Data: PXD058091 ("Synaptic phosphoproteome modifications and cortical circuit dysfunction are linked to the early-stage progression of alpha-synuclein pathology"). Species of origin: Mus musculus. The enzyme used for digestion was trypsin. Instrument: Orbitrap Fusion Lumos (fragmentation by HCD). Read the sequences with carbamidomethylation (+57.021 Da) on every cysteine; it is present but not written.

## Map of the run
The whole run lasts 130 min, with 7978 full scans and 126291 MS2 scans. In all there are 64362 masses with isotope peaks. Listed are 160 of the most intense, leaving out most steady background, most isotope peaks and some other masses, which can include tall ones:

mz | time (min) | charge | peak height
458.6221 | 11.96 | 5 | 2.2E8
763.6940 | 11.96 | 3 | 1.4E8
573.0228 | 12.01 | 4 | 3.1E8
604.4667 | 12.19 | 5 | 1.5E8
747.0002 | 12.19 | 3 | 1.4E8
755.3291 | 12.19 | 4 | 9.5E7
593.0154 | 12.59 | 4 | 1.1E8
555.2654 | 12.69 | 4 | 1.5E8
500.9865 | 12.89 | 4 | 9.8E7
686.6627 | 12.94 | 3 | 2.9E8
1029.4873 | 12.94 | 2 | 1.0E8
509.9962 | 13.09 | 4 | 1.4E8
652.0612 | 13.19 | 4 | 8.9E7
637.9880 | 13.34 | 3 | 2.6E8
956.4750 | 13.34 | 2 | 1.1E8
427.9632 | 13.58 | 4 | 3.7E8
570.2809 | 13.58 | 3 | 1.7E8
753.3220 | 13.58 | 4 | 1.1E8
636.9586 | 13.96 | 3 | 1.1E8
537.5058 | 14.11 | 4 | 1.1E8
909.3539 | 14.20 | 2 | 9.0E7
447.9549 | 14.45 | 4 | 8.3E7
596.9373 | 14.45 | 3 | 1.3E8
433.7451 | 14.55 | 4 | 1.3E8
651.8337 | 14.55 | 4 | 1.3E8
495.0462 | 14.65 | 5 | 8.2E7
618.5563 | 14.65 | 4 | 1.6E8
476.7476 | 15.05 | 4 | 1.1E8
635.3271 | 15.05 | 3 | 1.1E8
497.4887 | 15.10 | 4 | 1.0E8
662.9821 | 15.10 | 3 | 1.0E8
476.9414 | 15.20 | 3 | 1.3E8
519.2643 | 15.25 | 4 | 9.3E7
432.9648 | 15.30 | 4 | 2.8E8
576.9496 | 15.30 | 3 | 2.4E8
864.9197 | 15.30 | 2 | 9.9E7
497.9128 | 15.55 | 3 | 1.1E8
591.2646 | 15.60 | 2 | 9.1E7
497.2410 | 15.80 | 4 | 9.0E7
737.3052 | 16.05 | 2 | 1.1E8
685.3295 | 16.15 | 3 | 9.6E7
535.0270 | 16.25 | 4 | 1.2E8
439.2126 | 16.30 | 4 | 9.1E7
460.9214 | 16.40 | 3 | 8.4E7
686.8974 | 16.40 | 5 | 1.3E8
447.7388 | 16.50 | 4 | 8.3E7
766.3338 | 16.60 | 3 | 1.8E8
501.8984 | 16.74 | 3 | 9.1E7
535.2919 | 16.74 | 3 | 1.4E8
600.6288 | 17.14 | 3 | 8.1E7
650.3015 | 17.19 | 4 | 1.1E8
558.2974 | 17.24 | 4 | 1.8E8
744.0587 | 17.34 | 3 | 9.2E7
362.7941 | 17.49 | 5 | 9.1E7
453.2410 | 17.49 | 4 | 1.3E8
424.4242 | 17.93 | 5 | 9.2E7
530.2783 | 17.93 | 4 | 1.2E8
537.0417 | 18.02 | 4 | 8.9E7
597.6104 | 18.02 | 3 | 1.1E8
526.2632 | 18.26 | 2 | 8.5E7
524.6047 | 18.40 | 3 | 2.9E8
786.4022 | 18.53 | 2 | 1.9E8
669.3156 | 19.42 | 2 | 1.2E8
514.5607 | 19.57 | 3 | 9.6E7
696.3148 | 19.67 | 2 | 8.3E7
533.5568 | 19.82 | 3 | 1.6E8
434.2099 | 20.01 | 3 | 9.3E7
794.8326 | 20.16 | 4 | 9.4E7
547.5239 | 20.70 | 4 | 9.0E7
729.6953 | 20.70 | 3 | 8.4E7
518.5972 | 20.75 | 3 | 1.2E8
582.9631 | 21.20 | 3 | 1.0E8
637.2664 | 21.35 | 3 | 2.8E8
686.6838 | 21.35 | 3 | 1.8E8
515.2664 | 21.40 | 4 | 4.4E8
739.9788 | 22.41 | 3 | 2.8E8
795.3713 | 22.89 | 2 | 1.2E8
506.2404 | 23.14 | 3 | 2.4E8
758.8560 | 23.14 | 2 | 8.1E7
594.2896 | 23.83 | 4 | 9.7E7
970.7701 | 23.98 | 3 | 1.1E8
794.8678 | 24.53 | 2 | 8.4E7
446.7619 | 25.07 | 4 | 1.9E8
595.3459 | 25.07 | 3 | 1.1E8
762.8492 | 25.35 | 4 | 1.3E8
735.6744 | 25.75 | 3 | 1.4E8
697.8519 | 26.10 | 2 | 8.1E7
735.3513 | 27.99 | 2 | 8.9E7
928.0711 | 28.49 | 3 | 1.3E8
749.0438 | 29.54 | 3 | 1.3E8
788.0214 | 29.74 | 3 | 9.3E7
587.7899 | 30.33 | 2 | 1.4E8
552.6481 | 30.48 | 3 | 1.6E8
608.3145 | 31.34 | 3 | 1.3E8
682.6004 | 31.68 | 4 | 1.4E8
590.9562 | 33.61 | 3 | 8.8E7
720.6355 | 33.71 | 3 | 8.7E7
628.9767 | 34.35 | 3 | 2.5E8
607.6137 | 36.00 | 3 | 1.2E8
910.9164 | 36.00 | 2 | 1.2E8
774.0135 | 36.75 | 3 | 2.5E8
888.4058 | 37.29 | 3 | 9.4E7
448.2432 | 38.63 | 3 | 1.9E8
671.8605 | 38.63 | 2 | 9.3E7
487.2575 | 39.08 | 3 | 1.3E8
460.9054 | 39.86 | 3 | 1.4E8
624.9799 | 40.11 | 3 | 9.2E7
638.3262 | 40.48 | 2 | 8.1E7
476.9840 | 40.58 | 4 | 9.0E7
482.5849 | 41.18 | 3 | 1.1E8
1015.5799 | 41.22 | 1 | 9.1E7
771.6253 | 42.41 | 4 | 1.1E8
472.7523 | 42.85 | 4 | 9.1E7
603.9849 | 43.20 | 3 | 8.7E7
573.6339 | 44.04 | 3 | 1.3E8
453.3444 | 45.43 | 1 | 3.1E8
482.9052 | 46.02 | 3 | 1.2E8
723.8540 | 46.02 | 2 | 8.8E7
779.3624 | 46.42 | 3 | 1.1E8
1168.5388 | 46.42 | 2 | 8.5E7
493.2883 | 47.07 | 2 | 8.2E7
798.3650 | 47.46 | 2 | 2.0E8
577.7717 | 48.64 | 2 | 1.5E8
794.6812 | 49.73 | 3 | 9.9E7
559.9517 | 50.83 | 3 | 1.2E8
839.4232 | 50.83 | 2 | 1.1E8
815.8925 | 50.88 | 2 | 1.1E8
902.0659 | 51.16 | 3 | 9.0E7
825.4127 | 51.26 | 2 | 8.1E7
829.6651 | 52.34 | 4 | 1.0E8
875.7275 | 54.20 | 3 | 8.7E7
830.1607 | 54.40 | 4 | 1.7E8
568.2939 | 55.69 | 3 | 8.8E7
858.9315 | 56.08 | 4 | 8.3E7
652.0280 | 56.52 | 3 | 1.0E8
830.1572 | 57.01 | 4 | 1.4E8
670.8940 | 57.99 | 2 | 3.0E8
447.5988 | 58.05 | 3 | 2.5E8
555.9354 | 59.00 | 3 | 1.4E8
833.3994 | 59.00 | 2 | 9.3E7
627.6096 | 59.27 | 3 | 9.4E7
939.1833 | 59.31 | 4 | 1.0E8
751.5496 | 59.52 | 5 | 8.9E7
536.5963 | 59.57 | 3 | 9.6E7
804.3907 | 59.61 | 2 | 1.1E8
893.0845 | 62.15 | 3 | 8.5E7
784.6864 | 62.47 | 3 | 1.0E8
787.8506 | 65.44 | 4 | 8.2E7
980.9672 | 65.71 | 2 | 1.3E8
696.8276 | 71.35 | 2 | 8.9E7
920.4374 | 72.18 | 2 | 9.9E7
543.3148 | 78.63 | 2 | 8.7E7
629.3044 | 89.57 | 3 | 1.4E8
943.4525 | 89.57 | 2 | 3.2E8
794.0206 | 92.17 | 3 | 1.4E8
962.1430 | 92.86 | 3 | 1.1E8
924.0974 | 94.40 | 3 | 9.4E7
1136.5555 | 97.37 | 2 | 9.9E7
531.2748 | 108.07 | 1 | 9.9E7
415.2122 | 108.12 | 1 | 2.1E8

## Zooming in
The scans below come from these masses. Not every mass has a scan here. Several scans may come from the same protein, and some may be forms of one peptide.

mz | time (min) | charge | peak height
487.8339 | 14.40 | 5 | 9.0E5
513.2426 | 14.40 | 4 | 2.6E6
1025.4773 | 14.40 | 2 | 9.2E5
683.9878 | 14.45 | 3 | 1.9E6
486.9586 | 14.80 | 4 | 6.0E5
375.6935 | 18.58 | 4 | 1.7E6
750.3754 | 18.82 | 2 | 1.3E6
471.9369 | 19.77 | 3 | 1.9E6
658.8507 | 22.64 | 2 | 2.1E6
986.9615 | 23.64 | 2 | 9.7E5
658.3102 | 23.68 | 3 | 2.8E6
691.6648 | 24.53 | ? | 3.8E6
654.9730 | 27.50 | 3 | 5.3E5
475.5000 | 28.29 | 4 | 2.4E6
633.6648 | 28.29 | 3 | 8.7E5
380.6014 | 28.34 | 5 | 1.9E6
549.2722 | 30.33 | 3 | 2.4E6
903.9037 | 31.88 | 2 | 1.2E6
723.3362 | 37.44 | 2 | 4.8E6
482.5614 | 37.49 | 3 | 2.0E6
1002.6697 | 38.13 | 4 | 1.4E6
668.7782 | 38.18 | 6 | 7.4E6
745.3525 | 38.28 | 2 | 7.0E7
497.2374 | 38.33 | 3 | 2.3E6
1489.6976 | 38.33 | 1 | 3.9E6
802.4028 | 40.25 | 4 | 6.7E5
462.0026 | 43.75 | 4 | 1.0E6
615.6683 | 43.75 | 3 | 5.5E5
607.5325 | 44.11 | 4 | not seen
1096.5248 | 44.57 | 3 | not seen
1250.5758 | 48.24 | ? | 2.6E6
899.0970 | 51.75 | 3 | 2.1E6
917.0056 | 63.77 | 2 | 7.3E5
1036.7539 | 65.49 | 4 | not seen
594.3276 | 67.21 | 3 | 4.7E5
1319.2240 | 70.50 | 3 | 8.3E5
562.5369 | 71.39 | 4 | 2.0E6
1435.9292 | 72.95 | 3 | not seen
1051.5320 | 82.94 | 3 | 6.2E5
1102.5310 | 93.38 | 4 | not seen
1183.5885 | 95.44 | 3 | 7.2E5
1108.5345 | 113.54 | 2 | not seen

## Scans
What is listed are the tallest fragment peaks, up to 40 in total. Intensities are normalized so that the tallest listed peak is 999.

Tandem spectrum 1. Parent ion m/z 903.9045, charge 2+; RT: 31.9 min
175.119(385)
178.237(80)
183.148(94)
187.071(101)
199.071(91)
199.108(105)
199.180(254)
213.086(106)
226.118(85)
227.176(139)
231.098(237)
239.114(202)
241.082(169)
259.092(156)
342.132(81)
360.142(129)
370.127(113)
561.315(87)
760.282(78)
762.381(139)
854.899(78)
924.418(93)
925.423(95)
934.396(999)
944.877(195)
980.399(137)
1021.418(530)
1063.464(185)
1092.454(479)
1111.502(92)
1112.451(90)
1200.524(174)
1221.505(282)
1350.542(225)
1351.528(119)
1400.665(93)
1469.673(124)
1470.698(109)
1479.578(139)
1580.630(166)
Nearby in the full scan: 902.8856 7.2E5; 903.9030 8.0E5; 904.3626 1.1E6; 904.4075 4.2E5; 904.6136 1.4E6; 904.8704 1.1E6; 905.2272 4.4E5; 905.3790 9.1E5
Assignment: ILTEEEASPQCQMDR (0.99)
Source protein: NCK-interacting protein with SH3 domain (Nckipsd, Q9ESJ4)
Assigned peaks: 175.119 y1, 199.180 a2, 213.086 int(TE-H2O), 226.118 int(PQ), 227.176 b2, 231.098 int(TE), 241.082 int(EE-H2O), 259.092 int(EE), 342.132 int(TEE-H2O), 360.142 int(TEE), 1021.418 y8, 1092.454 y9, 1221.505 y10, 1350.542 y11, 1479.578 y12, 1580.630 y13

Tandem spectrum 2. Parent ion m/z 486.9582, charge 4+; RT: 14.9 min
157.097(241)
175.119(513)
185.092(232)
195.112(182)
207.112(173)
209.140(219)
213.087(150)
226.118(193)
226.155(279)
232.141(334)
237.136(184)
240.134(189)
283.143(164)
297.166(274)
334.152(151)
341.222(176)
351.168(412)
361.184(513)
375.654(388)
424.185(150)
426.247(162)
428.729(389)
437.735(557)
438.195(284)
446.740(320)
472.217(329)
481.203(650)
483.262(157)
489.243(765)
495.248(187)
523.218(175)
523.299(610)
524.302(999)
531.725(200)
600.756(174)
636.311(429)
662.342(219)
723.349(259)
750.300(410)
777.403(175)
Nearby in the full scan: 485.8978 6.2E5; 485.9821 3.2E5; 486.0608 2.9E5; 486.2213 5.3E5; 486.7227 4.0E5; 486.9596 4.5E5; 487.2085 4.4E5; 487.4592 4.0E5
Assignment: HVCTHDPNTCSFQEGR (0.99)
Source protein: Plexin-A4 (Plxna4, Q80UG2)
Assigned peaks: 175.119 y1, 185.092 int(DP-CO), 209.140 a2, 213.087 int(DP), 232.141 y2, 237.136 b2, 361.184 y3, 375.654 b6 2+, 424.185 b7 2+, 472.217 y4-NH3, 481.203 b8 2+, 489.243 y4, 523.218 b9-NH3 2+, 531.725 b9 2+, 636.311 y5, 723.349 y6, 750.300 b6

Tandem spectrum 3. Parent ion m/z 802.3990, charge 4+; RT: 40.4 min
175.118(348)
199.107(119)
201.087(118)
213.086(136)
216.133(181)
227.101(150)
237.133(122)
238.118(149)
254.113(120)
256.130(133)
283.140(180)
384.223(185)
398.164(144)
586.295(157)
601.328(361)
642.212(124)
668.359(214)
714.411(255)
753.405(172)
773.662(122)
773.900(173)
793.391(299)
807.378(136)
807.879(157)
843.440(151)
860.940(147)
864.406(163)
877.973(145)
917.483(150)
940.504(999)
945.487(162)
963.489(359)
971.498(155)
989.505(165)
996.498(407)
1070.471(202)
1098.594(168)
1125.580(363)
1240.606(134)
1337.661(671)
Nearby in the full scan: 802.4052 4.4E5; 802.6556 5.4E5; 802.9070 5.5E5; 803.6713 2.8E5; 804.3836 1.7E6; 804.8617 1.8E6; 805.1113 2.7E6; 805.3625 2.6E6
Assignment: QGRPS(ph)PTSPVKPSSPASKPDGQPELPLTDR (0.45); or QGRPSPTS(ph)PVKPSSPASKPDGQPELPLTDR (0.35); or QGRPSPT(ph)SPVKPSSPASKPDGQPELPLTDR (0.05)
Positional isomers that this scan does not fully resolve.
Source protein: CRK SH3-binding GNRP (Rapgef1, Q3UHC1)
Assigned peaks (first sequence): 175.118 y1, 199.107 int(PT), 213.086 int(PD), 216.133 int(SK), 227.101 int(PE), 283.140 int(GQP), 384.223 int(PASK), 398.164 int(PDGQ), 601.328 y5, 714.411 y6, 793.391 b8-H3PO4, 860.940 y16 2+, 940.504 y8, 989.505 b10-H3PO4, 996.498 y19 2+, 1070.471 b10-NH3, 1125.580 y10, 1240.606 y11, 1337.661 y12

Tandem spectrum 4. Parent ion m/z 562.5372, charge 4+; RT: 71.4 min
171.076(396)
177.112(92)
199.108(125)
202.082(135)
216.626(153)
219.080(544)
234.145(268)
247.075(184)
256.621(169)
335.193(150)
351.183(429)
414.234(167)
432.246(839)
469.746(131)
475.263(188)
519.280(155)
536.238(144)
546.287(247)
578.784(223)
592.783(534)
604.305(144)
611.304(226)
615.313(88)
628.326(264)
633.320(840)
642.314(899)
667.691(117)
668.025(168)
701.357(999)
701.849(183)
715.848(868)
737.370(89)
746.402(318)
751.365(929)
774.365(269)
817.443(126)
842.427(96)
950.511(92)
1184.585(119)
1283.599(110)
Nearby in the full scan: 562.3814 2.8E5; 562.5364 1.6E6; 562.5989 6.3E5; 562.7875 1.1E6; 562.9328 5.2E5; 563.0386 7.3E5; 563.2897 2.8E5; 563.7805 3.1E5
Assignment: DMASFHERPIVFALSNPTSK (0.99)
Source protein: NADP-dependent malic enzyme, mitochondrial (Me3, Q8BMF3)
Assigned peaks: 199.108 int(PT), 202.082 int(SN), 216.626 y4 2+, 219.080 a2, 234.145 y2, 247.075 b2, 335.193 y3, 414.234 y4-H2O, 432.246 y4, 536.238 b9 2+, 546.287 y5, 592.783 b10 2+, 615.313 y6-H2O, 633.320 y6, 642.314 b11 2+, 667.691 y18 3+, 668.025 y18 3+ 13C, 715.848 b12 2+, 746.402 y7, 751.365 b13 2+, 817.443 y8, 842.427 b15-H2O 2+

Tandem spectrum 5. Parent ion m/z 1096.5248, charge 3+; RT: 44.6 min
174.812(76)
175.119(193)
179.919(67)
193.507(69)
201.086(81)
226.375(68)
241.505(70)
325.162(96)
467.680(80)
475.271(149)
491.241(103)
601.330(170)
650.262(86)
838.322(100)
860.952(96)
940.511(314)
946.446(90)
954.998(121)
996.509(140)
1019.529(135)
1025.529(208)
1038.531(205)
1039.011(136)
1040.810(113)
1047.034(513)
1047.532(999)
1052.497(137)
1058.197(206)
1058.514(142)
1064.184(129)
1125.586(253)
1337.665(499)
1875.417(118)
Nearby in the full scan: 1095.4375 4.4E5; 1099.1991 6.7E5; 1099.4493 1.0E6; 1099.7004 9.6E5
Assignment: QGRPS(ph)PTS(ph)PVKPSSPASKPDGQPELPLTDR selected as M+1 (0.40); or QGRPS(ph)PT(ph)SPVKPSSPASKPDGQPELPLTDR selected as M+1 (0.05); or QGRPSPT(ph)S(ph)PVKPSSPASKPDGQPELPLTDR selected as M+1 (0.05); or something else (0.50)
Positional isomers that this scan does not fully resolve.
Source protein: CRK SH3-binding GNRP (Rapgef1, Q3UHC1), if the peptide is right
Assigned peaks (first sequence): 175.119 y1, 325.162 b3-NH3, 601.330 y5, 860.952 y16 2+, 940.511 y8, 996.509 y19 2+, 1125.586 y10, 1337.665 y12

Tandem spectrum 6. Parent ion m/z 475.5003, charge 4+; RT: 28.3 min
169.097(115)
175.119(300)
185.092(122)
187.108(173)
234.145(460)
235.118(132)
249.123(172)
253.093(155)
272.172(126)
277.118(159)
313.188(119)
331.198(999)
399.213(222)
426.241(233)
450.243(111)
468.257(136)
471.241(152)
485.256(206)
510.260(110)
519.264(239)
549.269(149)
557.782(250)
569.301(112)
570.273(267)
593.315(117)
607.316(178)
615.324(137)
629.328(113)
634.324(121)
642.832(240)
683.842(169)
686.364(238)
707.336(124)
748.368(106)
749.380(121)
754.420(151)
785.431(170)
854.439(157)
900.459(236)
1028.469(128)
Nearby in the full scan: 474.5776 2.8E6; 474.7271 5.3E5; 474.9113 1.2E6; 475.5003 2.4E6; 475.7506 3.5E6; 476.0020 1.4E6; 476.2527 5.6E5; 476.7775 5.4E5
Assignment: KKFEESIHDVAFHPSK (0.99)
Source protein: Striatin (Strn, O55106)
Assigned peaks: 185.092 int(PS), 234.145 y2, 235.118 int(HP), 249.123 int(FE-CO), 253.093 int(HD), 277.118 int(FE), 313.188 y3-H2O, 331.198 y3, 450.243 y4-H2O, 468.257 y4, 471.241 p-NH3 4+, 510.260 y9-H2O 2+, 519.264 y9 2+, 549.269 b9-NH3 2+, 557.782 b9 2+, 607.316 b10 2+, 615.324 y5, 634.324 b11-NH3 2+, 642.832 b11 2+, 683.842 y12 2+, 686.364 y6, 748.368 y13 2+, 749.380 b6, 785.431 y7, 900.459 y8

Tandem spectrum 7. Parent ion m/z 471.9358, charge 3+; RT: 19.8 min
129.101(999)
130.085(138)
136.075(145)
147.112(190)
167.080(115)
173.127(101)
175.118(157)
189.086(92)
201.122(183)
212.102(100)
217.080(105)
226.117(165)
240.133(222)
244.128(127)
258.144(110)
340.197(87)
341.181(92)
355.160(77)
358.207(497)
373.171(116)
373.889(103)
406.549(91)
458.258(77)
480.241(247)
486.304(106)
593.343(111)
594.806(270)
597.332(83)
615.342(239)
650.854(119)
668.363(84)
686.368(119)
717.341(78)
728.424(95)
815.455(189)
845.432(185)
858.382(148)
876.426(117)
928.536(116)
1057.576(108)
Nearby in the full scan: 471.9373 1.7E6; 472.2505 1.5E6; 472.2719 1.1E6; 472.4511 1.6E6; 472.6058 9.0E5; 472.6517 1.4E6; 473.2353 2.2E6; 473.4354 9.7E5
Assignment: LDKELSIEKPNK (0.99)
Source protein: Isoform 4 of Microtubule-associated protein 4 (Map4, P27546-4) (or a close relative)
Assigned peaks: 129.101 y1-H2O, 130.085 y1-NH3, 147.112 y1, 201.122 a2, 244.128 y2-NH3, 340.197 y3-H2O, 341.181 y3-NH3, 355.160 int(DKE-H2O), 358.207 y3, 373.171 int(DKE), 458.258 int(KELS), 486.304 y4, 593.343 y10 2+, 597.332 y5-H2O, 615.342 y5, 650.854 y11 2+, 668.363 b6-H2O, 686.368 b6, 728.424 y6, 815.455 y7, 928.536 y8, 1057.576 y9

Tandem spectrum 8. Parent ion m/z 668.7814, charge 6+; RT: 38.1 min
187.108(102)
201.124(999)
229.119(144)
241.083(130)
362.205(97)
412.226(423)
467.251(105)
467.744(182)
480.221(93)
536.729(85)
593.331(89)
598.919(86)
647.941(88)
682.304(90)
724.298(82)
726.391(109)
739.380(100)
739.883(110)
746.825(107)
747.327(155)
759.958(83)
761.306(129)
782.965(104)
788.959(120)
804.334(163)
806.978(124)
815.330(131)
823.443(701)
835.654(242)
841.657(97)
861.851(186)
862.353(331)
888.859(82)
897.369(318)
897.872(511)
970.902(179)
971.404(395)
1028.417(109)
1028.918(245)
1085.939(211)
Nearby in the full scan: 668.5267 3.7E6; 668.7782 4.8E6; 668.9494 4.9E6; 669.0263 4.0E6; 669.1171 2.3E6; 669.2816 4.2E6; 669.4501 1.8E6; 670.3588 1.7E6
Assignment: AAEAHPQDDHVEEECFHDCSASFEEEQPGAHVAGSK (0.60); or something else (0.40)
Source protein: Tetratricopeptide repeat protein 1 (Ttc1, Q91Z38), if the peptide is right
Assigned peaks: 362.205 y4, 412.226 y9 2+, 467.251 y10-H2O 2+, 467.744 y10-NH3 2+, 480.221 b5, 536.729 b10 2+, 726.391 y8, 759.958 b19 3+, 823.443 y9, 841.657 b22 3+

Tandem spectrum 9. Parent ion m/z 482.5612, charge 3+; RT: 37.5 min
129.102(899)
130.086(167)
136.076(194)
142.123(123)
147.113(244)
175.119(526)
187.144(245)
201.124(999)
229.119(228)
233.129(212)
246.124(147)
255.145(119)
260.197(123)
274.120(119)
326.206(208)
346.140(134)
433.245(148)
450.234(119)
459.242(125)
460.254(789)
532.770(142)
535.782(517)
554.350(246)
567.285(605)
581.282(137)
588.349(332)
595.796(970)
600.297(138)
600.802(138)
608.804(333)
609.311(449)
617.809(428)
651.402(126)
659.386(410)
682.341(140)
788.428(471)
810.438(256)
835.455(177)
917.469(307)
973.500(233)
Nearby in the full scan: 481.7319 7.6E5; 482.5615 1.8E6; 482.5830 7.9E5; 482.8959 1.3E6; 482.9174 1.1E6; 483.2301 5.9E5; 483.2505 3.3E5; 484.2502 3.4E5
Assignment: ITS(ph)FEEAKGLDR (0.95)
Source protein: Protein phosphatase 3 catalytic subunit alpha (Ppp3ca, P63328)
Assigned peaks: 175.119 y1, 187.144 a2, 450.234 y8-H2O 2+, 459.242 y8 2+, 460.254 y4, 532.770 y9 2+, 567.285 y10-H3PO4 2+, 588.349 y5, 617.809 y11-H3PO4 2+, 659.386 y6, 788.428 y7, 917.469 y8

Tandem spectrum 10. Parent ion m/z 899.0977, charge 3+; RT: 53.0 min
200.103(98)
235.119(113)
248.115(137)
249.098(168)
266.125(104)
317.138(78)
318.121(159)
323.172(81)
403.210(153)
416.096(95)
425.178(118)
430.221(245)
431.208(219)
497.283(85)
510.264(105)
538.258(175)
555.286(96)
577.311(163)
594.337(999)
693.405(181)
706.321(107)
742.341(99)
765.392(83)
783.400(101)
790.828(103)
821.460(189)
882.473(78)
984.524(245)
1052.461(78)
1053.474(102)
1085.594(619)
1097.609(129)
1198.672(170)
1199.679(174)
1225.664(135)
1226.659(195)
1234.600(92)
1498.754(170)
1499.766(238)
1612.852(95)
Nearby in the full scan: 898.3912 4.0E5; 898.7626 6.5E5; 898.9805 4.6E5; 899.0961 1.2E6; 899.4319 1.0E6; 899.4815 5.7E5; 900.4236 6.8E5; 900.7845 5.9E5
Assignment: QHS(ph)LPSSEHLGTDGALYQVPPQPR selected as M+1 (0.60); or QHSLPS(ph)SEHLGTDGALYQVPPQPR selected as M+1 (0.15); or QHSLPSS(ph)EHLGTDGALYQVPPQPR selected as M+1 (0.15)
Positional isomers that this scan does not fully resolve.
Source protein: NCK-interacting protein with SH3 domain (Nckipsd, Q9ESJ4)
Assigned peaks (first sequence): 248.115 b2-H2O, 249.098 b2-NH3, 266.125 b2, 323.172 int(PPQ), 416.096 b3-NH3, 497.283 y4, 577.311 y5-NH3, 594.337 y5, 693.405 y6, 790.828 b15-NH3 2+, 821.460 y7, 984.524 y8, 1097.609 y9, 1225.664 y11, 1226.659 y11 13C, 1234.600 y23-H3PO4 2+, 1498.754 y14, 1499.766 y14 13C

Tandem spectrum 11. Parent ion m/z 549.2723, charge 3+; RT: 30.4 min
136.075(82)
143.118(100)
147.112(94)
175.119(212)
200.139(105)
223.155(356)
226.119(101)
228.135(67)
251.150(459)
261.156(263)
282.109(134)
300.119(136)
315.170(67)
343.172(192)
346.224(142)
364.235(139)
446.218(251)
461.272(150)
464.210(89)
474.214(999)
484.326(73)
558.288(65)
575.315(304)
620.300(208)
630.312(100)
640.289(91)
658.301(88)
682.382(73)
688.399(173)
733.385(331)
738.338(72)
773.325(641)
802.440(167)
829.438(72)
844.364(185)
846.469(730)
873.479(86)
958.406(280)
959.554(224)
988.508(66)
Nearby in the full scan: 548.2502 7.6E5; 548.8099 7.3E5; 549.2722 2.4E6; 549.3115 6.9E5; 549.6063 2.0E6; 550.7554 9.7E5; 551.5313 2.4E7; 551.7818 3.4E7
Assignment: RDAMPSDANLNSINK (0.99)
Source protein: Protein phosphatase 3 catalytic subunit alpha (Ppp3ca, P63328)
Assigned peaks: 147.112 y1, 200.139 int(NL-CO), 228.135 int(NL), 261.156 y2, 282.109 int(PSD-H2O), 300.119 int(PSD), 343.172 b3, 446.218 a4, 461.272 y4, 474.214 b4, 558.288 y5-NH3, 575.315 y5, 640.289 b6-H2O, 658.301 b6, 688.399 y6, 773.325 b7, 802.440 y7, 844.364 b8, 873.479 y8, 958.406 b9, 988.508 y9
Probable second peptide in the scan: HLIIGVSSDR/2 at m/z 548.81, with 175.119 y1, 251.150 b2, 364.235 b3, 464.210 y4, 620.300 y6, 733.385 y7, 846.469 y8, 959.554 y9

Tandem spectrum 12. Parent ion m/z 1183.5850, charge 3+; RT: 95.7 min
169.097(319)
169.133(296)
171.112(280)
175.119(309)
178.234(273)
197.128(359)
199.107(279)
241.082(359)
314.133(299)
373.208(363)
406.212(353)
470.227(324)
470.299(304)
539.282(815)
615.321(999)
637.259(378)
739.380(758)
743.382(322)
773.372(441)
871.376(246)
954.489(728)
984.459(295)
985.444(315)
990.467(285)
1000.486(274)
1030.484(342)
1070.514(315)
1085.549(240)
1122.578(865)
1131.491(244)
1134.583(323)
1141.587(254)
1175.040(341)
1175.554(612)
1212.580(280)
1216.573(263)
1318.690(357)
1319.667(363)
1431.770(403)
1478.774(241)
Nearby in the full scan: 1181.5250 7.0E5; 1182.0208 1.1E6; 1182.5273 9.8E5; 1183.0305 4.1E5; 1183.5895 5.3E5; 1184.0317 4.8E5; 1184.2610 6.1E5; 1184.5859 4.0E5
Assignment: KILDPNSGEPAPVLSSPTPTDLSTFLSFPS(ph)PEK (0.90)
Source protein: Ran GTPase-activating protein 1 (Rangap1, P46061)
Assigned peaks: 169.133 b3-H2O 2+, 314.133 int(PTD), 373.208 y3, 470.299 b4, 539.282 y5-H3PO4, 637.259 y5, 773.372 y7-H3PO4, 871.376 y7, 954.489 b9, 984.459 y8, 1122.578 b11, 1131.491 y9, 1134.583 y10-H3PO4, 1318.690 b13, 1431.770 b14

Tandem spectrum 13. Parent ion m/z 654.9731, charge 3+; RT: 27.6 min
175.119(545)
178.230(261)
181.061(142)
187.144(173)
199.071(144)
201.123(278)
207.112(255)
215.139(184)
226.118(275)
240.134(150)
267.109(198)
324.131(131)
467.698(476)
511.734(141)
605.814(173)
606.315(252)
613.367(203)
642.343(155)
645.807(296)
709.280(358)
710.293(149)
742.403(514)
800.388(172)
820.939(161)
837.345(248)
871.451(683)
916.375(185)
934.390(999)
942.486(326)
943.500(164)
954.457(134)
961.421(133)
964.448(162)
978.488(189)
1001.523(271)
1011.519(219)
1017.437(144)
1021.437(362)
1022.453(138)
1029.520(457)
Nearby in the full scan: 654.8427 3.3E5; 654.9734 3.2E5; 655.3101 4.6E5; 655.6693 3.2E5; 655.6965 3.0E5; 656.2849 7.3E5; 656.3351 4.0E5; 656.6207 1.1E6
Assignment: RILTEEEASPQCQMDR (0.99)
Source protein: NCK-interacting protein with SH3 domain (Nckipsd, Q9ESJ4)
Assigned peaks: 175.119 y1, 187.144 int(LT-CO), 215.139 int(LT), 226.118 int(PQ), 467.698 y7 2+, 613.367 b5, 709.280 y5, 742.403 b6, 837.345 y6, 871.451 b7, 916.375 y7-H2O, 934.390 y7, 942.486 b8, 1001.523 a9, 1011.519 b9-H2O, 1021.437 y8, 1029.520 b9

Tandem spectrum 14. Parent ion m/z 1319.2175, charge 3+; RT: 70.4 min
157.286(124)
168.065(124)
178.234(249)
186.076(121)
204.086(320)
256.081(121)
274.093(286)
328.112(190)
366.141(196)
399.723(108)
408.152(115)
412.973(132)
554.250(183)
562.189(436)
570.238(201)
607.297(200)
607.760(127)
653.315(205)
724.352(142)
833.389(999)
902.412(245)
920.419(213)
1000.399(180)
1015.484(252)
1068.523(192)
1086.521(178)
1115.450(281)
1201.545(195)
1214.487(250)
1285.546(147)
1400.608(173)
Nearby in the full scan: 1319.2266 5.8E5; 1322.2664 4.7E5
Assignment: APS(ph)PEPPTEEVAAETNSTPDDLEAQDALS(ph)PETTEEK (0.80); or something else (0.20)
Source protein: NCK-interacting protein with SH3 domain (Nckipsd, Q9ESJ4), if the peptide is right
Assigned peaks: 554.250 int(PPTEE), 562.189 b5, 607.297 y5, 653.315 int(PPTEEV), 833.389 y7, 902.412 y8-H3PO4, 1000.399 y8, 1015.484 y9-H3PO4, 1086.521 y10-H3PO4, 1115.450 b10, 1201.545 y11-H3PO4, 1214.487 b11, 1285.546 b12

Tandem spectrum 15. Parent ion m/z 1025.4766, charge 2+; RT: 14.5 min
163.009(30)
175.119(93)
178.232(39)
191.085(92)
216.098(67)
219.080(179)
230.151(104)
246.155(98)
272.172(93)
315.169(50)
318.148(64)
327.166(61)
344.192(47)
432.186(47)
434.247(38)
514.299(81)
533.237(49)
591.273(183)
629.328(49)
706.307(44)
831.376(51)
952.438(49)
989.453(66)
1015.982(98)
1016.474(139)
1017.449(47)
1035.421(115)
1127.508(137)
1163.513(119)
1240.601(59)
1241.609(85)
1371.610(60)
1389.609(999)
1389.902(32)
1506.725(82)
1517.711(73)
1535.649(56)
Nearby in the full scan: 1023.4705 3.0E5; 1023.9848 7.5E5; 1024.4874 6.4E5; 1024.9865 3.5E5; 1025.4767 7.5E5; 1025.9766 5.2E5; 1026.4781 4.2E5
Assignment: SMVNTKPEKAEEDSEEAR (0.99)
Source protein: Hsp90 co-chaperone Cdc37 (Cdc37, Q61081)
Assigned peaks: 175.119 y1, 191.085 a2, 216.098 int(NT), 219.080 b2, 230.151 int(TK), 246.155 y2, 318.148 b3, 344.192 int(NTK), 432.186 b4, 533.237 b5, 591.273 y5, 706.307 y6, 1016.474 p-H2O 2+, 1035.421 y9, 1163.513 y10, 1371.610 y12-H2O, 1389.609 y12, 1517.711 y13

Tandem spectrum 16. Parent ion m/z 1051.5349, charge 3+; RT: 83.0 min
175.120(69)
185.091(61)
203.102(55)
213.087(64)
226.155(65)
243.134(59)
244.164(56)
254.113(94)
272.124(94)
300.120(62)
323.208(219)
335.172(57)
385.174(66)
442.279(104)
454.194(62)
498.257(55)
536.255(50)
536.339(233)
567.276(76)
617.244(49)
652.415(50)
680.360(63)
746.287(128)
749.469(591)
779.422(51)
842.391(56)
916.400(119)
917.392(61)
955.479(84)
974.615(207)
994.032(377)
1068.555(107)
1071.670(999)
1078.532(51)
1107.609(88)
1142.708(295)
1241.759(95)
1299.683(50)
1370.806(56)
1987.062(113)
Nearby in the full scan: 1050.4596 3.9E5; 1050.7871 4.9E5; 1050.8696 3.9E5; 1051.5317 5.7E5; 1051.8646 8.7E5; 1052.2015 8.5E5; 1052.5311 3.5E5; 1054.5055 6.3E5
Assignment: TTSVS(ph)PSAELLPDSTSEEVAPPKPPLPGIR (0.65); or TTS(ph)VSPSAELLPDSTSEEVAPPKPPLPGIR (0.10); or TTSVSPS(ph)AELLPDSTSEEVAPPKPPLPGIR (0.05); or something else (0.20)
Positional isomers that this scan does not fully resolve.
Source protein: CRK SH3-binding GNRP (Rapgef1, Q3UHC1)
Assigned peaks (first sequence): 175.120 y1, 185.091 b2-H2O, 203.102 b2, 213.087 int(PD), 226.155 int(PK), 243.134 int(EL), 272.124 b3-H2O, 300.120 int(PDS), 323.208 int(PPK), 385.174 int(PSAE), 442.279 y4, 498.257 int(PSAEL), 536.339 y10 2+, 617.244 int(PDSTSE), 652.415 y6, 749.469 y7, 842.391 b9-H3PO4, 955.479 b10-H3PO4, 974.615 y9, 994.032 y19 2+, 1068.555 b11-H3PO4, 1071.670 y10, 1142.708 y11, 1370.806 y13, 1987.062 y19

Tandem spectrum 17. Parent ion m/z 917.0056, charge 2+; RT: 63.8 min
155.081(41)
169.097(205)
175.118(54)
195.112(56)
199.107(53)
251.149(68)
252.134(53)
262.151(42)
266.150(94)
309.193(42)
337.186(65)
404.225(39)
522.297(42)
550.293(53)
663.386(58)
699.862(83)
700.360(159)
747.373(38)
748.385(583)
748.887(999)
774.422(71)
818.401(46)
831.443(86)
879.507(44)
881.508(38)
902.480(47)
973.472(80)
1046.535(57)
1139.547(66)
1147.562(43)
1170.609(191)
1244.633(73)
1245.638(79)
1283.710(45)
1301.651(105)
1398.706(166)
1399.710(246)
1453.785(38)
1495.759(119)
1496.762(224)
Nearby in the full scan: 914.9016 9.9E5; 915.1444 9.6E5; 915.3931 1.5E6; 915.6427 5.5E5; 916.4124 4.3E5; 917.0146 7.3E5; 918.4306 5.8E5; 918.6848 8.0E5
Assignment: HLEGLLPVGVPTTDTQR (0.90)
Source protein: Sodium-coupled neutral amino acid transporter 3 (Slc38a3, Q9DCP2)
Assigned peaks: 175.118 y1, 251.149 b2, 404.225 y3, 550.293 b5, 663.386 b6, 818.401 y7, 1170.609 y11, 1283.710 y12, 1453.785 y14

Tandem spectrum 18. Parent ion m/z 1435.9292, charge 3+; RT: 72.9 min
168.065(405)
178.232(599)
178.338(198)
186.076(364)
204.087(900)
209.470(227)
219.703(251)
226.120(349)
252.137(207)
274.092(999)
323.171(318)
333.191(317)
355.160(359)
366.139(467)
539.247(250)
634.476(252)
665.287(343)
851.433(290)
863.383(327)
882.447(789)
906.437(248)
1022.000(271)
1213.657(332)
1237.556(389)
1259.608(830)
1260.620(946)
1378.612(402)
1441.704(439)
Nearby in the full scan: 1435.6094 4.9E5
Assignment: YGTELNQGDMKPPS(ph)YDS(ph)DEGNETEVQPQQNSQLMWK selected as M+2 (0.15); or YGTELNQGDMKPPSYDS(ph)DEGNET(ph)EVQPQQNSQLMWK selected as M+2 (0.10); or YGTELNQGDMKPPS(ph)YDSDEGNET(ph)EVQPQQNSQLMWK selected as M+2 (0.10); or YGTELNQGDMKPPS(ph)Y(ph)DSDEGNETEVQPQQNSQLMWK selected as M+2 (0.05); or something else (0.60)
Positional isomers that this scan does not fully resolve.
Source protein: Striatin (Strn, O55106), if the peptide is right
Assigned peaks (first sequence): 333.191 y2, 863.383 b8, 906.437 y7, 1237.556 b11, 1259.608 y10, 1260.620 y10 13C

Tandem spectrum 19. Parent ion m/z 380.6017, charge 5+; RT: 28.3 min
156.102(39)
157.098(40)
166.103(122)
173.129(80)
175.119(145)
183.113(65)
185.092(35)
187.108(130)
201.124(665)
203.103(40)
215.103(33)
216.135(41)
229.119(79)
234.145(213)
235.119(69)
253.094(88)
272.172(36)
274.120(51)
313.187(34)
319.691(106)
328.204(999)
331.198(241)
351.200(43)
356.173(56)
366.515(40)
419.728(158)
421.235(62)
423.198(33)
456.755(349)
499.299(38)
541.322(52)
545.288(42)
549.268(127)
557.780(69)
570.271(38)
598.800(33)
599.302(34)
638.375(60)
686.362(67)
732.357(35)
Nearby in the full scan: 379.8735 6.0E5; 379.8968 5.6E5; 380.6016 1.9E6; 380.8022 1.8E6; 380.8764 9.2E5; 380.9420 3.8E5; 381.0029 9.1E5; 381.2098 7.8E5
Same neutral mass as scan 6, at another charge and at about the same time. Recurring here: scan 6's b9 2+, y2, y3 and y6.
Assignment: KKFEESIHDVAFHPSK (0.90)
Source protein: Striatin (Strn, O55106)
Assigned peaks: 157.098 y3-H2O 2+, 166.103 y3 2+, 216.135 y2-H2O, 234.145 y2, 313.187 y3-H2O, 331.198 y3, 356.173 int(AFH), 423.198 int(HDVA), 549.268 b9-NH3 2+, 557.780 b9 2+, 598.800 b10-NH3 2+, 599.302 b10-NH3 2+ 13C, 686.362 y6, 732.357 b6-NH3

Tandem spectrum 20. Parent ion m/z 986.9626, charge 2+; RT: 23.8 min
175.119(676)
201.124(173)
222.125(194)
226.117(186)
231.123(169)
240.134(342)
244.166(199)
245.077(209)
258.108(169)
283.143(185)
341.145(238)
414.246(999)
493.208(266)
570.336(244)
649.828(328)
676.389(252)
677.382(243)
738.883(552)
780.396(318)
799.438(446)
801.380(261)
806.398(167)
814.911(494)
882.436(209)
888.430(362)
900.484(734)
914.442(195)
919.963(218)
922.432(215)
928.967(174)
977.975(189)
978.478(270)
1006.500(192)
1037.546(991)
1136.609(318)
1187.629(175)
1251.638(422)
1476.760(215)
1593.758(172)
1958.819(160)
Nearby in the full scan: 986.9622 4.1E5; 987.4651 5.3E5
Assignment: EVST(ph)PQDVHTTQGVPAAR (0.98)
Source protein: Intermembrane lipid transfer protein VPS13C (Vps13c, Q8BX70)
Assigned peaks: 175.119 y1, 201.124 a2, 226.117 int(PQ), 240.134 int(PAA), 341.145 int(PQD), 414.246 y4, 570.336 y6, 738.883 y14 2+, 780.396 y15-H3PO4 2+, 799.438 y8, 900.484 y9, 922.432 y17 2+, 1037.546 y10, 1136.609 y11, 1251.638 y12, 1476.760 y14

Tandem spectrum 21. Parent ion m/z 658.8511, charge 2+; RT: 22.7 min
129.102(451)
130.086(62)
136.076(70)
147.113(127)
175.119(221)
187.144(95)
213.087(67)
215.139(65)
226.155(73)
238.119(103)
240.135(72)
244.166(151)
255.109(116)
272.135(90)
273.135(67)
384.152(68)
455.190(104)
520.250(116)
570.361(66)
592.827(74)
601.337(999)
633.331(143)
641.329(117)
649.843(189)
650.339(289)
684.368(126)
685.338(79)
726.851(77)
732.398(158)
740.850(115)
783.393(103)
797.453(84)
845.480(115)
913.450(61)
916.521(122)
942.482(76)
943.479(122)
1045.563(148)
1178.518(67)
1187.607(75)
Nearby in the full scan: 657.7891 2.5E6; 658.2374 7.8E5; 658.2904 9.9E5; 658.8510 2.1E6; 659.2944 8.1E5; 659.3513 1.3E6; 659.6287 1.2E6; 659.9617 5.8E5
Assignment: DREALVISGSGGR (0.99)
Source protein: NCK-interacting protein with SH3 domain (Nckipsd, Q9ESJ4)
Assigned peaks: 175.119 y1, 255.109 b2-NH3, 272.135 b2, 384.152 b3-NH3, 455.190 b4-NH3, 520.250 y6, 592.827 y12-NH3 2+, 601.337 y12 2+, 633.331 y7, 649.843 p-H2O 2+, 650.339 p-NH3 2+, 684.368 b6, 732.398 y8, 797.453 b7, 845.480 y9, 916.521 y10, 1045.563 y11

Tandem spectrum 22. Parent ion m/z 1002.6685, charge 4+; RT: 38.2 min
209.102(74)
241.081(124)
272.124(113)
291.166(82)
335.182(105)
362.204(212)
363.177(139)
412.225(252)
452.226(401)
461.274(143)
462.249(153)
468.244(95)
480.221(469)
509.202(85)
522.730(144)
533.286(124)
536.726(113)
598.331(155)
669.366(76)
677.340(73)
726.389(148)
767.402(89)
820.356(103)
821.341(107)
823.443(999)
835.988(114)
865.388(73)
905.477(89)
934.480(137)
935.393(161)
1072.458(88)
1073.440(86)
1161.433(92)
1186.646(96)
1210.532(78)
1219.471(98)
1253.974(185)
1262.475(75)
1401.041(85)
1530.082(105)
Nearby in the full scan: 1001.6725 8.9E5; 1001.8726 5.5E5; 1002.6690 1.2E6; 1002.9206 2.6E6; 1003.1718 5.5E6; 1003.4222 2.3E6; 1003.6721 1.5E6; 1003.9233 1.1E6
Assignment: AAEAHPQDDHVEEECFHDCSASFEEEQPGAHVAGSK (0.90)
Source protein: Tetratricopeptide repeat protein 1 (Ttc1, Q91Z38)
Assigned peaks: 209.102 int(AH), 272.124 b3, 291.166 y3, 362.204 y4, 363.177 int(HPQ), 412.225 y9 2+, 452.226 a5, 461.274 y5, 462.249 int(PGAHV), 480.221 b5, 533.286 int(PGAHVA), 536.726 b10 2+, 598.331 y6, 669.366 y7, 726.389 y8, 820.356 b8, 823.443 y9, 934.480 y10-NH3, 935.393 b9

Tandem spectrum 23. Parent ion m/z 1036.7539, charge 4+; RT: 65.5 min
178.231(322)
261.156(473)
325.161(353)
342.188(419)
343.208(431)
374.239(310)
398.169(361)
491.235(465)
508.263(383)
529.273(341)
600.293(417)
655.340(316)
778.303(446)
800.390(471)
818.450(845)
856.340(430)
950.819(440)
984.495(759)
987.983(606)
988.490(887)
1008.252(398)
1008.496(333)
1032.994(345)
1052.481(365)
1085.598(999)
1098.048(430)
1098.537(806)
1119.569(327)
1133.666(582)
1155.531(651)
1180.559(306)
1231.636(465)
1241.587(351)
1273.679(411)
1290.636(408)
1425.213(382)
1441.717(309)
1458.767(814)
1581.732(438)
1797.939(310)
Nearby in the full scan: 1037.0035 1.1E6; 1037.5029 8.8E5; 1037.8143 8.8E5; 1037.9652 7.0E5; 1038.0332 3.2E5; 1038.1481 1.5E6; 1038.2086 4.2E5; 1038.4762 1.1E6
Assignment: QGRPS(ph)PTS(ph)PVKPSSPASKPDGQPELPLTDREMEILNK (0.45); or QGRPS(ph)PTSPVKPSS(ph)PASKPDGQPELPLTDREMEILNK (0.05); or QGRPS(ph)PT(ph)SPVKPSSPASKPDGQPELPLTDREMEILNK (0.05); or something else (0.45)
Positional isomers that this scan does not fully resolve.
Source protein: CRK SH3-binding GNRP (Rapgef1, Q3UHC1), if the peptide is right
Assigned peaks (first sequence): 261.156 y2, 325.161 b3-NH3, 342.188 b3, 374.239 y3, 398.169 int(PDGQ), 508.263 b5-H3PO4, 1098.048 y19 2+, 1425.213 y26 2+, 1441.717 y12-NH3, 1458.767 y12, 1797.939 y15

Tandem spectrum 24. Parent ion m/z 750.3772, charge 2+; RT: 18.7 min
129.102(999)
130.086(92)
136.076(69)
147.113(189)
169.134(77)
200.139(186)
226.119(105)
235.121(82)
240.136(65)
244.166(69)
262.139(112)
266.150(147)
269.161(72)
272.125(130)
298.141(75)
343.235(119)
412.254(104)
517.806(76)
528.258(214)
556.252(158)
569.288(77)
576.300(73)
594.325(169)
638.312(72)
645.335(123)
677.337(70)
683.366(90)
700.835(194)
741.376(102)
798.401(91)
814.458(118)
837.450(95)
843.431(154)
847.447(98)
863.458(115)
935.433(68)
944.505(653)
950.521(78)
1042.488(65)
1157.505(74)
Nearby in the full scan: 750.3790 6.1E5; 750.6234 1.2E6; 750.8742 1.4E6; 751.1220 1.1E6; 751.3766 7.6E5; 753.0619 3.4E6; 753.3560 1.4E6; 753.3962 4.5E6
Assignment: AAEFHPGLTEGKDK (0.99)
Source protein: Isoform 4 of Microtubule-associated protein 4 (Map4, P27546-4) (or a close relative)
Assigned peaks: 129.102 y1-H2O, 130.086 y1-NH3, 147.113 y1, 262.139 y2, 272.125 b3, 528.258 a5, 556.252 b5, 576.300 y5, 741.376 p-H2O 2+, 847.447 y8, 944.505 y9

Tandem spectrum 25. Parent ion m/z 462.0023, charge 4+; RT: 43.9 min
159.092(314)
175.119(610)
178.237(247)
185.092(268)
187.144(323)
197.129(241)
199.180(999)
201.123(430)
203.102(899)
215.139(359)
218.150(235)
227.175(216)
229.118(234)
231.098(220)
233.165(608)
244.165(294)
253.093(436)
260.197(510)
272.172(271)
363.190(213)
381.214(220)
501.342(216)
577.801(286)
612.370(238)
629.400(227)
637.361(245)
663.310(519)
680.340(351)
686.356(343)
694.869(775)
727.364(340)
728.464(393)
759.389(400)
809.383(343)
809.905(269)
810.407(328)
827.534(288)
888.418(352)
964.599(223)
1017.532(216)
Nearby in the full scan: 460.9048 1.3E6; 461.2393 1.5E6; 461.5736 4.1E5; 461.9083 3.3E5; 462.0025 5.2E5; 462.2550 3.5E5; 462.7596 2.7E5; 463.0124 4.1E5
Assignment: IITEN(deam)GDHHVVQLQLK (0.98)
Source protein: Plexin-A4 (Plxna4, Q80UG2)
Assigned peaks: 199.180 a2, 227.175 b2, 260.197 y2, 501.342 y4, 612.370 y5-NH3, 629.400 y5, 637.361 y11 2+, 686.356 y12-NH3 2+, 694.869 y12 2+, 728.464 y6, 759.389 y13 2+, 809.905 y14 2+, 810.407 y14 2+ 13C, 827.534 y7, 964.599 y8

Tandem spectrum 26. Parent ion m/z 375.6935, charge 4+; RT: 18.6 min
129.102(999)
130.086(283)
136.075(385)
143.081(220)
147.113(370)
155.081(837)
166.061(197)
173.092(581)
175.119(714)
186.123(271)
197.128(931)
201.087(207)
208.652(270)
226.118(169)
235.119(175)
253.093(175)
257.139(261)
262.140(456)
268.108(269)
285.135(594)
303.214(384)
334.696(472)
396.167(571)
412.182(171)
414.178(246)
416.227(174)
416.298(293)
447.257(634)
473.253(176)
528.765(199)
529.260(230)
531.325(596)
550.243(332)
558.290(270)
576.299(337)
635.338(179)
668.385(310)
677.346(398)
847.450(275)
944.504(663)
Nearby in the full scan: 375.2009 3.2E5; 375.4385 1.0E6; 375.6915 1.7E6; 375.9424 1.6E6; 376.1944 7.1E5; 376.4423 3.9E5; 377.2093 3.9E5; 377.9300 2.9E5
The same neutral mass as scan 24, at another charge and at about the same time. Recurring here: scan 24's y1, y2, y5, y8 and y9.
Assignment: AAEFHPGLTEGKDK (0.99)
Source protein: Isoform 4 of Microtubule-associated protein 4 (Map4, P27546-4) (or a close relative)
Assigned peaks: 129.102 y1-H2O, 130.086 y1-NH3, 143.081 b2, 147.113 y1, 262.140 y2, 396.167 int(EFH-H2O), 414.178 int(EFH), 447.257 y4, 558.290 y5-H2O, 576.299 y5, 677.346 y6, 847.450 y8, 944.504 y9

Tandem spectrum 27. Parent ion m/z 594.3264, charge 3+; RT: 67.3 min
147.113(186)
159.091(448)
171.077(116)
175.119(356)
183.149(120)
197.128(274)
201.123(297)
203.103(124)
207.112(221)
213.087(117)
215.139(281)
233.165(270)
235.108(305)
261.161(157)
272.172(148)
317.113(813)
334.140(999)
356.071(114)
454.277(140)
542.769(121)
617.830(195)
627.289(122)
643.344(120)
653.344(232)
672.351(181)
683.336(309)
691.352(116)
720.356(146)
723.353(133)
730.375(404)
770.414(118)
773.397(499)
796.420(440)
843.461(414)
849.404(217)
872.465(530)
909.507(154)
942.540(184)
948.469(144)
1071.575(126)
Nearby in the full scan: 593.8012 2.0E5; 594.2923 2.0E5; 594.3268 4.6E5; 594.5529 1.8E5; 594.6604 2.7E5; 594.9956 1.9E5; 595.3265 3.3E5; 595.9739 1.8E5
Assignment: DLKPDNLLVTSMGHIK (0.90)
Source protein: Microtubule-associated serine/threonine-protein kinase 4 (Mast4, Q811L6)
Assigned peaks: 147.113 y1, 201.123 a2, 454.277 y4, 672.351 y6, 683.336 b6, 773.397 y7, 796.420 b7, 872.465 y8, 909.507 b8

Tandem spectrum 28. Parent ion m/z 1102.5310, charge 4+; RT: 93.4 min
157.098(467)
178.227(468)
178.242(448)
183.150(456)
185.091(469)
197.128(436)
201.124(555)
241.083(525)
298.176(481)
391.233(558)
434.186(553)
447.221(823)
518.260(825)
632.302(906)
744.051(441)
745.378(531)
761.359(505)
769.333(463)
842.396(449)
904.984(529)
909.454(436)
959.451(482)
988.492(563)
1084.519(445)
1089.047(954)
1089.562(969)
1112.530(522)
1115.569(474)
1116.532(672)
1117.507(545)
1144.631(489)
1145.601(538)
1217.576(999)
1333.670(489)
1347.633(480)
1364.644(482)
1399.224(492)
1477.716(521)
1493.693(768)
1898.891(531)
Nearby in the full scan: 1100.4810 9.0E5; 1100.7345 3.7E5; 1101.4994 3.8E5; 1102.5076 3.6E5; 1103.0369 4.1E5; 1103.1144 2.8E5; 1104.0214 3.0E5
Assignment: SPLLVAITHPDPTSEHLPTTS(ph)PPITMVEFTQENLNAGQDK selected as M+1 (0.60); or SPLLVAITHPDPTSEHLPTT(ph)SPPITMVEFTQENLNAGQDK selected as M+1 (0.10); or SPLLVAITHPDPTSEHLPT(ph)TSPPITMVEFTQENLNAGQDK selected as M+1 (0.05); or SPLLVAITHPDPTSEHLPTTSPPIT(ph)MVEFTQENLNAGQDK selected as M+1 (0.05); or something else (0.20)
Positional isomers that this scan does not fully resolve.
Source protein: Isoform 4 of Microtubule-associated protein 4 (Map4, P27546-4) (or a close relative)
Assigned peaks (first sequence): 157.098 a2, 185.091 b2, 298.176 b3, 447.221 y4, 518.260 y5, 632.302 y6, 745.378 y7, 842.396 y8-NH3, 904.984 b17 2+, 1116.532 y10, 1144.631 b11, 1217.576 y11, 1347.633 y12-NH3, 1364.644 y12, 1493.693 y13

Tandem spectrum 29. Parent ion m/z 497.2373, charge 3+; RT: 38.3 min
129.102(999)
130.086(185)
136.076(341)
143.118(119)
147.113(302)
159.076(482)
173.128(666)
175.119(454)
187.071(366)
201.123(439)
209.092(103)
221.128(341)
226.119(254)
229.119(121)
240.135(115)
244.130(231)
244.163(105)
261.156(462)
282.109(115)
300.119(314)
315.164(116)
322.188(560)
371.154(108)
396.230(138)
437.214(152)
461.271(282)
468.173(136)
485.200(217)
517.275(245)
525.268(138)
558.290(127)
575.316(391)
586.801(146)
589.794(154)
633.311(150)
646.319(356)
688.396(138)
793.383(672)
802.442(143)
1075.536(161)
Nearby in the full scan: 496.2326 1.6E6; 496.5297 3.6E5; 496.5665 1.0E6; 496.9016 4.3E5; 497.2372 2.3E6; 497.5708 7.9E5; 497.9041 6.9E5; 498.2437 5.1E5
Compared with scan 11, this peptide measures about 156.10 Da lighter. Recurring here: that scan's y1, y2, y4, y5, y6 and y7. Shifted by that mass: scan 11's b3 to 187.071 (b2 here).
Assignment: DAMPSDANLNSINK (0.99)
Source protein: Protein phosphatase 3 catalytic subunit alpha (Ppp3ca, P63328)
Assigned peaks: 129.102 y1-H2O, 130.086 y1-NH3, 147.113 y1, 159.076 a2, 187.071 b2, 244.130 y2-NH3, 261.156 y2, 282.109 int(PSD-H2O), 300.119 int(PSD), 315.164 int(LNS), 371.154 int(PSDA), 461.271 y4, 485.200 int(PSDAN), 558.290 y5-NH3, 575.316 y5, 586.801 y11 2+, 688.396 y6, 802.442 y7, 1075.536 y10

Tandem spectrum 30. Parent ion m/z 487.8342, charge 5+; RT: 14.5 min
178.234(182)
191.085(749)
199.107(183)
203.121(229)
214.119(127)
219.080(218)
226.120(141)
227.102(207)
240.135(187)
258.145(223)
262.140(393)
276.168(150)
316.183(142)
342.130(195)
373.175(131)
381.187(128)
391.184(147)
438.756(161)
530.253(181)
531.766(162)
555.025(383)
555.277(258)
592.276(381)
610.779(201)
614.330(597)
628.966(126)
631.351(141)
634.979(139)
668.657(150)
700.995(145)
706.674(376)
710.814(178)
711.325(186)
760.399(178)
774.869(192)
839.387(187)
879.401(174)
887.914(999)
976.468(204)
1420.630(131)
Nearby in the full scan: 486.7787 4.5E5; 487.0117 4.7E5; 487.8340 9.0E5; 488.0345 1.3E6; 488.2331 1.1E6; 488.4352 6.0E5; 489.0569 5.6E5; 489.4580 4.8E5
Against scan 15, the neutral mass is about 385.20 Da heavier. Recurring here: that scan's b2. Shifted by that mass: that scan's y2 to 631.351 (y5 here), y5 to 976.468 (y8 here), y9 to 1420.630 (y12 here).
Assignment: SMVNTKPEKAEEDSEEAREQK (0.99)
Source protein: Hsp90 co-chaperone Cdc37 (Cdc37, Q61081)
Assigned peaks: 191.085 a2, 199.107 int(PE-CO), 214.119 int(VN), 219.080 b2, 227.102 int(PE), 258.145 y2-NH3, 316.183 y5 2+, 555.277 int(PEKAE), 592.276 y15 3+, 610.779 y10 2+, 614.330 y5-NH3, 631.351 y5, 634.979 y16 3+, 668.657 y17 3+, 706.674 y18 3+, 710.814 y12 2+, 760.399 y6, 774.869 y13 2+, 839.387 y14 2+, 879.401 y15-NH3 2+, 887.914 y15 2+, 976.468 y8, 1420.630 y12

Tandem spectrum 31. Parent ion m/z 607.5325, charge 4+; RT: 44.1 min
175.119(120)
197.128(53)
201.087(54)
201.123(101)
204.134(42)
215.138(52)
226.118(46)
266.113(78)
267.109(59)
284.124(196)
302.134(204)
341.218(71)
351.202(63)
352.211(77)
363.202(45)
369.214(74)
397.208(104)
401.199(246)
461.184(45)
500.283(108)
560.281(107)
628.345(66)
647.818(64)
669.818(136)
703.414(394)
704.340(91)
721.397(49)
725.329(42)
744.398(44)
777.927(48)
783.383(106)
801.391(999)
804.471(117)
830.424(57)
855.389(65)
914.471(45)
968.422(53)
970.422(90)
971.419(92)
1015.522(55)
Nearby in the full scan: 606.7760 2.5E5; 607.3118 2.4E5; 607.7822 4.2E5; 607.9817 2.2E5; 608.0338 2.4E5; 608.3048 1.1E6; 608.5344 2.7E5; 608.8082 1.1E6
Assignment: ENCDKLETVDETDHLQPLDR (0.60); or something else (0.40)
Source protein: Zinc finger ZZ-type and EF-hand domain-containing protein 1 (Zzef1, Q5SSH7), if the peptide is right
Assigned peaks: 175.119 y1, 500.283 y4, 628.345 y5, 669.818 y11 2+

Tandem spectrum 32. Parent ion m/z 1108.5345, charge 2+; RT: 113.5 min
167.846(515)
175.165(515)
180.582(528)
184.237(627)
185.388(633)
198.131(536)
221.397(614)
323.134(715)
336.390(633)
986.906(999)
Assignment: (pyro)-QNPLERLGT(ph)GGAYEVKQHR (0.20); or (pyro)-QNPLERLGTGGAY(ph)EVKQHR (0.15); or something else (0.65)
Positional isomers that this scan does not fully resolve.
Source protein: Microtubule-associated serine/threonine-protein kinase 4 (Mast4, Q811L6), if the peptide is right
Assigned peaks (first sequence): 323.134 b3

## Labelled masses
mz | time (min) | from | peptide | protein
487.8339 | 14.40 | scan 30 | SMVNTKPEKAEEDSEEAREQK | Cdc37
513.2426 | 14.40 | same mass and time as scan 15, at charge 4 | SMVNTKPEKAEEDSEEAR | Cdc37
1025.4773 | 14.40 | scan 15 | SMVNTKPEKAEEDSEEAR | Cdc37
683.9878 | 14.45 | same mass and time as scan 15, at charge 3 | SMVNTKPEKAEEDSEEAR | Cdc37
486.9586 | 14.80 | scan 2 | HVCTHDPNTCSFQEGR | Plxna4
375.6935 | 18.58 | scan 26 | AAEFHPGLTEGKDK | Map4 (or a close relative)
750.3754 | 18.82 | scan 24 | AAEFHPGLTEGKDK | Map4 (or a close relative)
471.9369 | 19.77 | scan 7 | LDKELSIEKPNK | Map4 (or a close relative)
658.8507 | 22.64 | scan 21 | DREALVISGSGGR | Nckipsd
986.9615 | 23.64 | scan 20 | EVST(ph)PQDVHTTQGVPAAR | Vps13c
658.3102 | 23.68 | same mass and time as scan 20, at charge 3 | EVST(ph)PQDVHTTQGVPAAR | Vps13c
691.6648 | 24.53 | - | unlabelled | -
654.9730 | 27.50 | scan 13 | RILTEEEASPQCQMDR | Nckipsd
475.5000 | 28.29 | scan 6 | KKFEESIHDVAFHPSK | Strn
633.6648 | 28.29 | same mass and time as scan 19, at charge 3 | KKFEESIHDVAFHPSK | Strn
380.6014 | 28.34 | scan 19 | KKFEESIHDVAFHPSK | Strn
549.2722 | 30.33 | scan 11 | RDAMPSDANLNSINK | Ppp3ca
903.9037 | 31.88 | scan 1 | ILTEEEASPQCQMDR | Nckipsd
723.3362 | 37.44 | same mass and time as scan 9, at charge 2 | ITS(ph)FEEAKGLDR | Ppp3ca
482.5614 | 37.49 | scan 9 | ITS(ph)FEEAKGLDR | Ppp3ca
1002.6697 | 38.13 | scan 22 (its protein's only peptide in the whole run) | AAEAHPQDDHVEEECFHDCSASFEEEQPGAHVAGSK | Ttc1 (rests on one peptide)
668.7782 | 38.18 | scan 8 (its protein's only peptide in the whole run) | AAEAHPQDDHVEEECFHDCSASFEEEQPGAHVAGSK (uncertain) | Ttc1, if the peptide is right (rests on one peptide)
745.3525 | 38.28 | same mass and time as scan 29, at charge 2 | DAMPSDANLNSINK | Ppp3ca
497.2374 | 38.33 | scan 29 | DAMPSDANLNSINK | Ppp3ca
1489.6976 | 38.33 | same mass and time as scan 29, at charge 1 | DAMPSDANLNSINK | Ppp3ca
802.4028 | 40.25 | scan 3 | QGRPS(ph)PTSPVKPSSPASKPDGQPELPLTDR (site uncertain) | Rapgef1
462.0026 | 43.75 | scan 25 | IITEN(deam)GDHHVVQLQLK | Plxna4
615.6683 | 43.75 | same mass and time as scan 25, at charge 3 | IITEN(deam)GDHHVVQLQLK | Plxna4
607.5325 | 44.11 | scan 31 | ENCDKLETVDETDHLQPLDR (uncertain) | Zzef1, if the peptide is right
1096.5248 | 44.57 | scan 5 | QGRPS(ph)PTS(ph)PVKPSSPASKPDGQPELPLTDR selected as M+1 (only a guess) | Rapgef1, if the peptide is right
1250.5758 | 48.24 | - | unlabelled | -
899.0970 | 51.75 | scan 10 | QHS(ph)LPSSEHLGTDGALYQVPPQPR selected as M+1 (site uncertain) | Nckipsd
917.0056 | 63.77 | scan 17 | HLEGLLPVGVPTTDTQR | Slc38a3
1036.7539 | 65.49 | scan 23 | QGRPS(ph)PTS(ph)PVKPSSPASKPDGQPELPLTDREMEILNK (only a guess) | Rapgef1, if the peptide is right
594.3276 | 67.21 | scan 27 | DLKPDNLLVTSMGHIK | Mast4
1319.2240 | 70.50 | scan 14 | APS(ph)PEPPTEEVAAETNSTPDDLEAQDALS(ph)PETTEEK (uncertain) | Nckipsd, if the peptide is right
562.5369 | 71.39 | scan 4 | DMASFHERPIVFALSNPTSK | Me3
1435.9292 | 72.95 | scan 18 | YGTELNQGDMKPPS(ph)YDS(ph)DEGNETEVQPQQNSQLMWK selected as M+2 (only a guess) | Strn, if the peptide is right
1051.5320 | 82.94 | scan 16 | TTSVS(ph)PSAELLPDSTSEEVAPPKPPLPGIR (site uncertain) | Rapgef1
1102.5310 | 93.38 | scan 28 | SPLLVAITHPDPTSEHLPTTS(ph)PPITMVEFTQENLNAGQDK selected as M+1 (site uncertain) | Map4 (or a close relative)
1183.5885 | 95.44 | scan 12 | KILDPNSGEPAPVLSSPTPTDLSTFLSFPS(ph)PEK | Rangap1
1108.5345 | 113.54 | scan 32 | (pyro)-QNPLERLGT(ph)GGAYEVKQHR (only a guess) | Mast4, if the peptide is right

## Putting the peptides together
- Scans 1, 10, 13 and 21: 4 peptides of NCK-interacting protein with SH3 domain (Nckipsd, Q9ESJ4). These scans cover residues 145-168, 183-195 and 681-696 of its 714 residues. Scan 14 may belong here too.
- Scans 2 and 25: 2 peptides of Plexin-A4 (Plxna4, Q80UG2). These scans cover residues 622-637 and 678-693 of its 1893 residues.
- Scans 3 and 16: 2 peptides of CRK SH3-binding GNRP (Rapgef1, Q3UHC1). These scans cover residues 226-255 and 263-292 of its 1224 residues. Scans 5 and 23 may belong here too.
- Scans 7, 24, 26 and 28: 3 peptides of Isoform 4 of Microtubule-associated protein 4 (Map4, P27546-4). These scans cover residues 88-99, 130-143 and 230-269 of its 902 residues. Each could also come from a close relative.
- Scans 9, 11 and 29: 3 peptides of Protein phosphatase 3 catalytic subunit alpha (Ppp3ca, P63328). These scans cover residues 467-478 and 487-501 of its 521 residues.
- Scans 15 and 30: 2 peptides of Hsp90 co-chaperone Cdc37 (Cdc37, Q61081). These scans cover residues 128-148 of its 379 residues.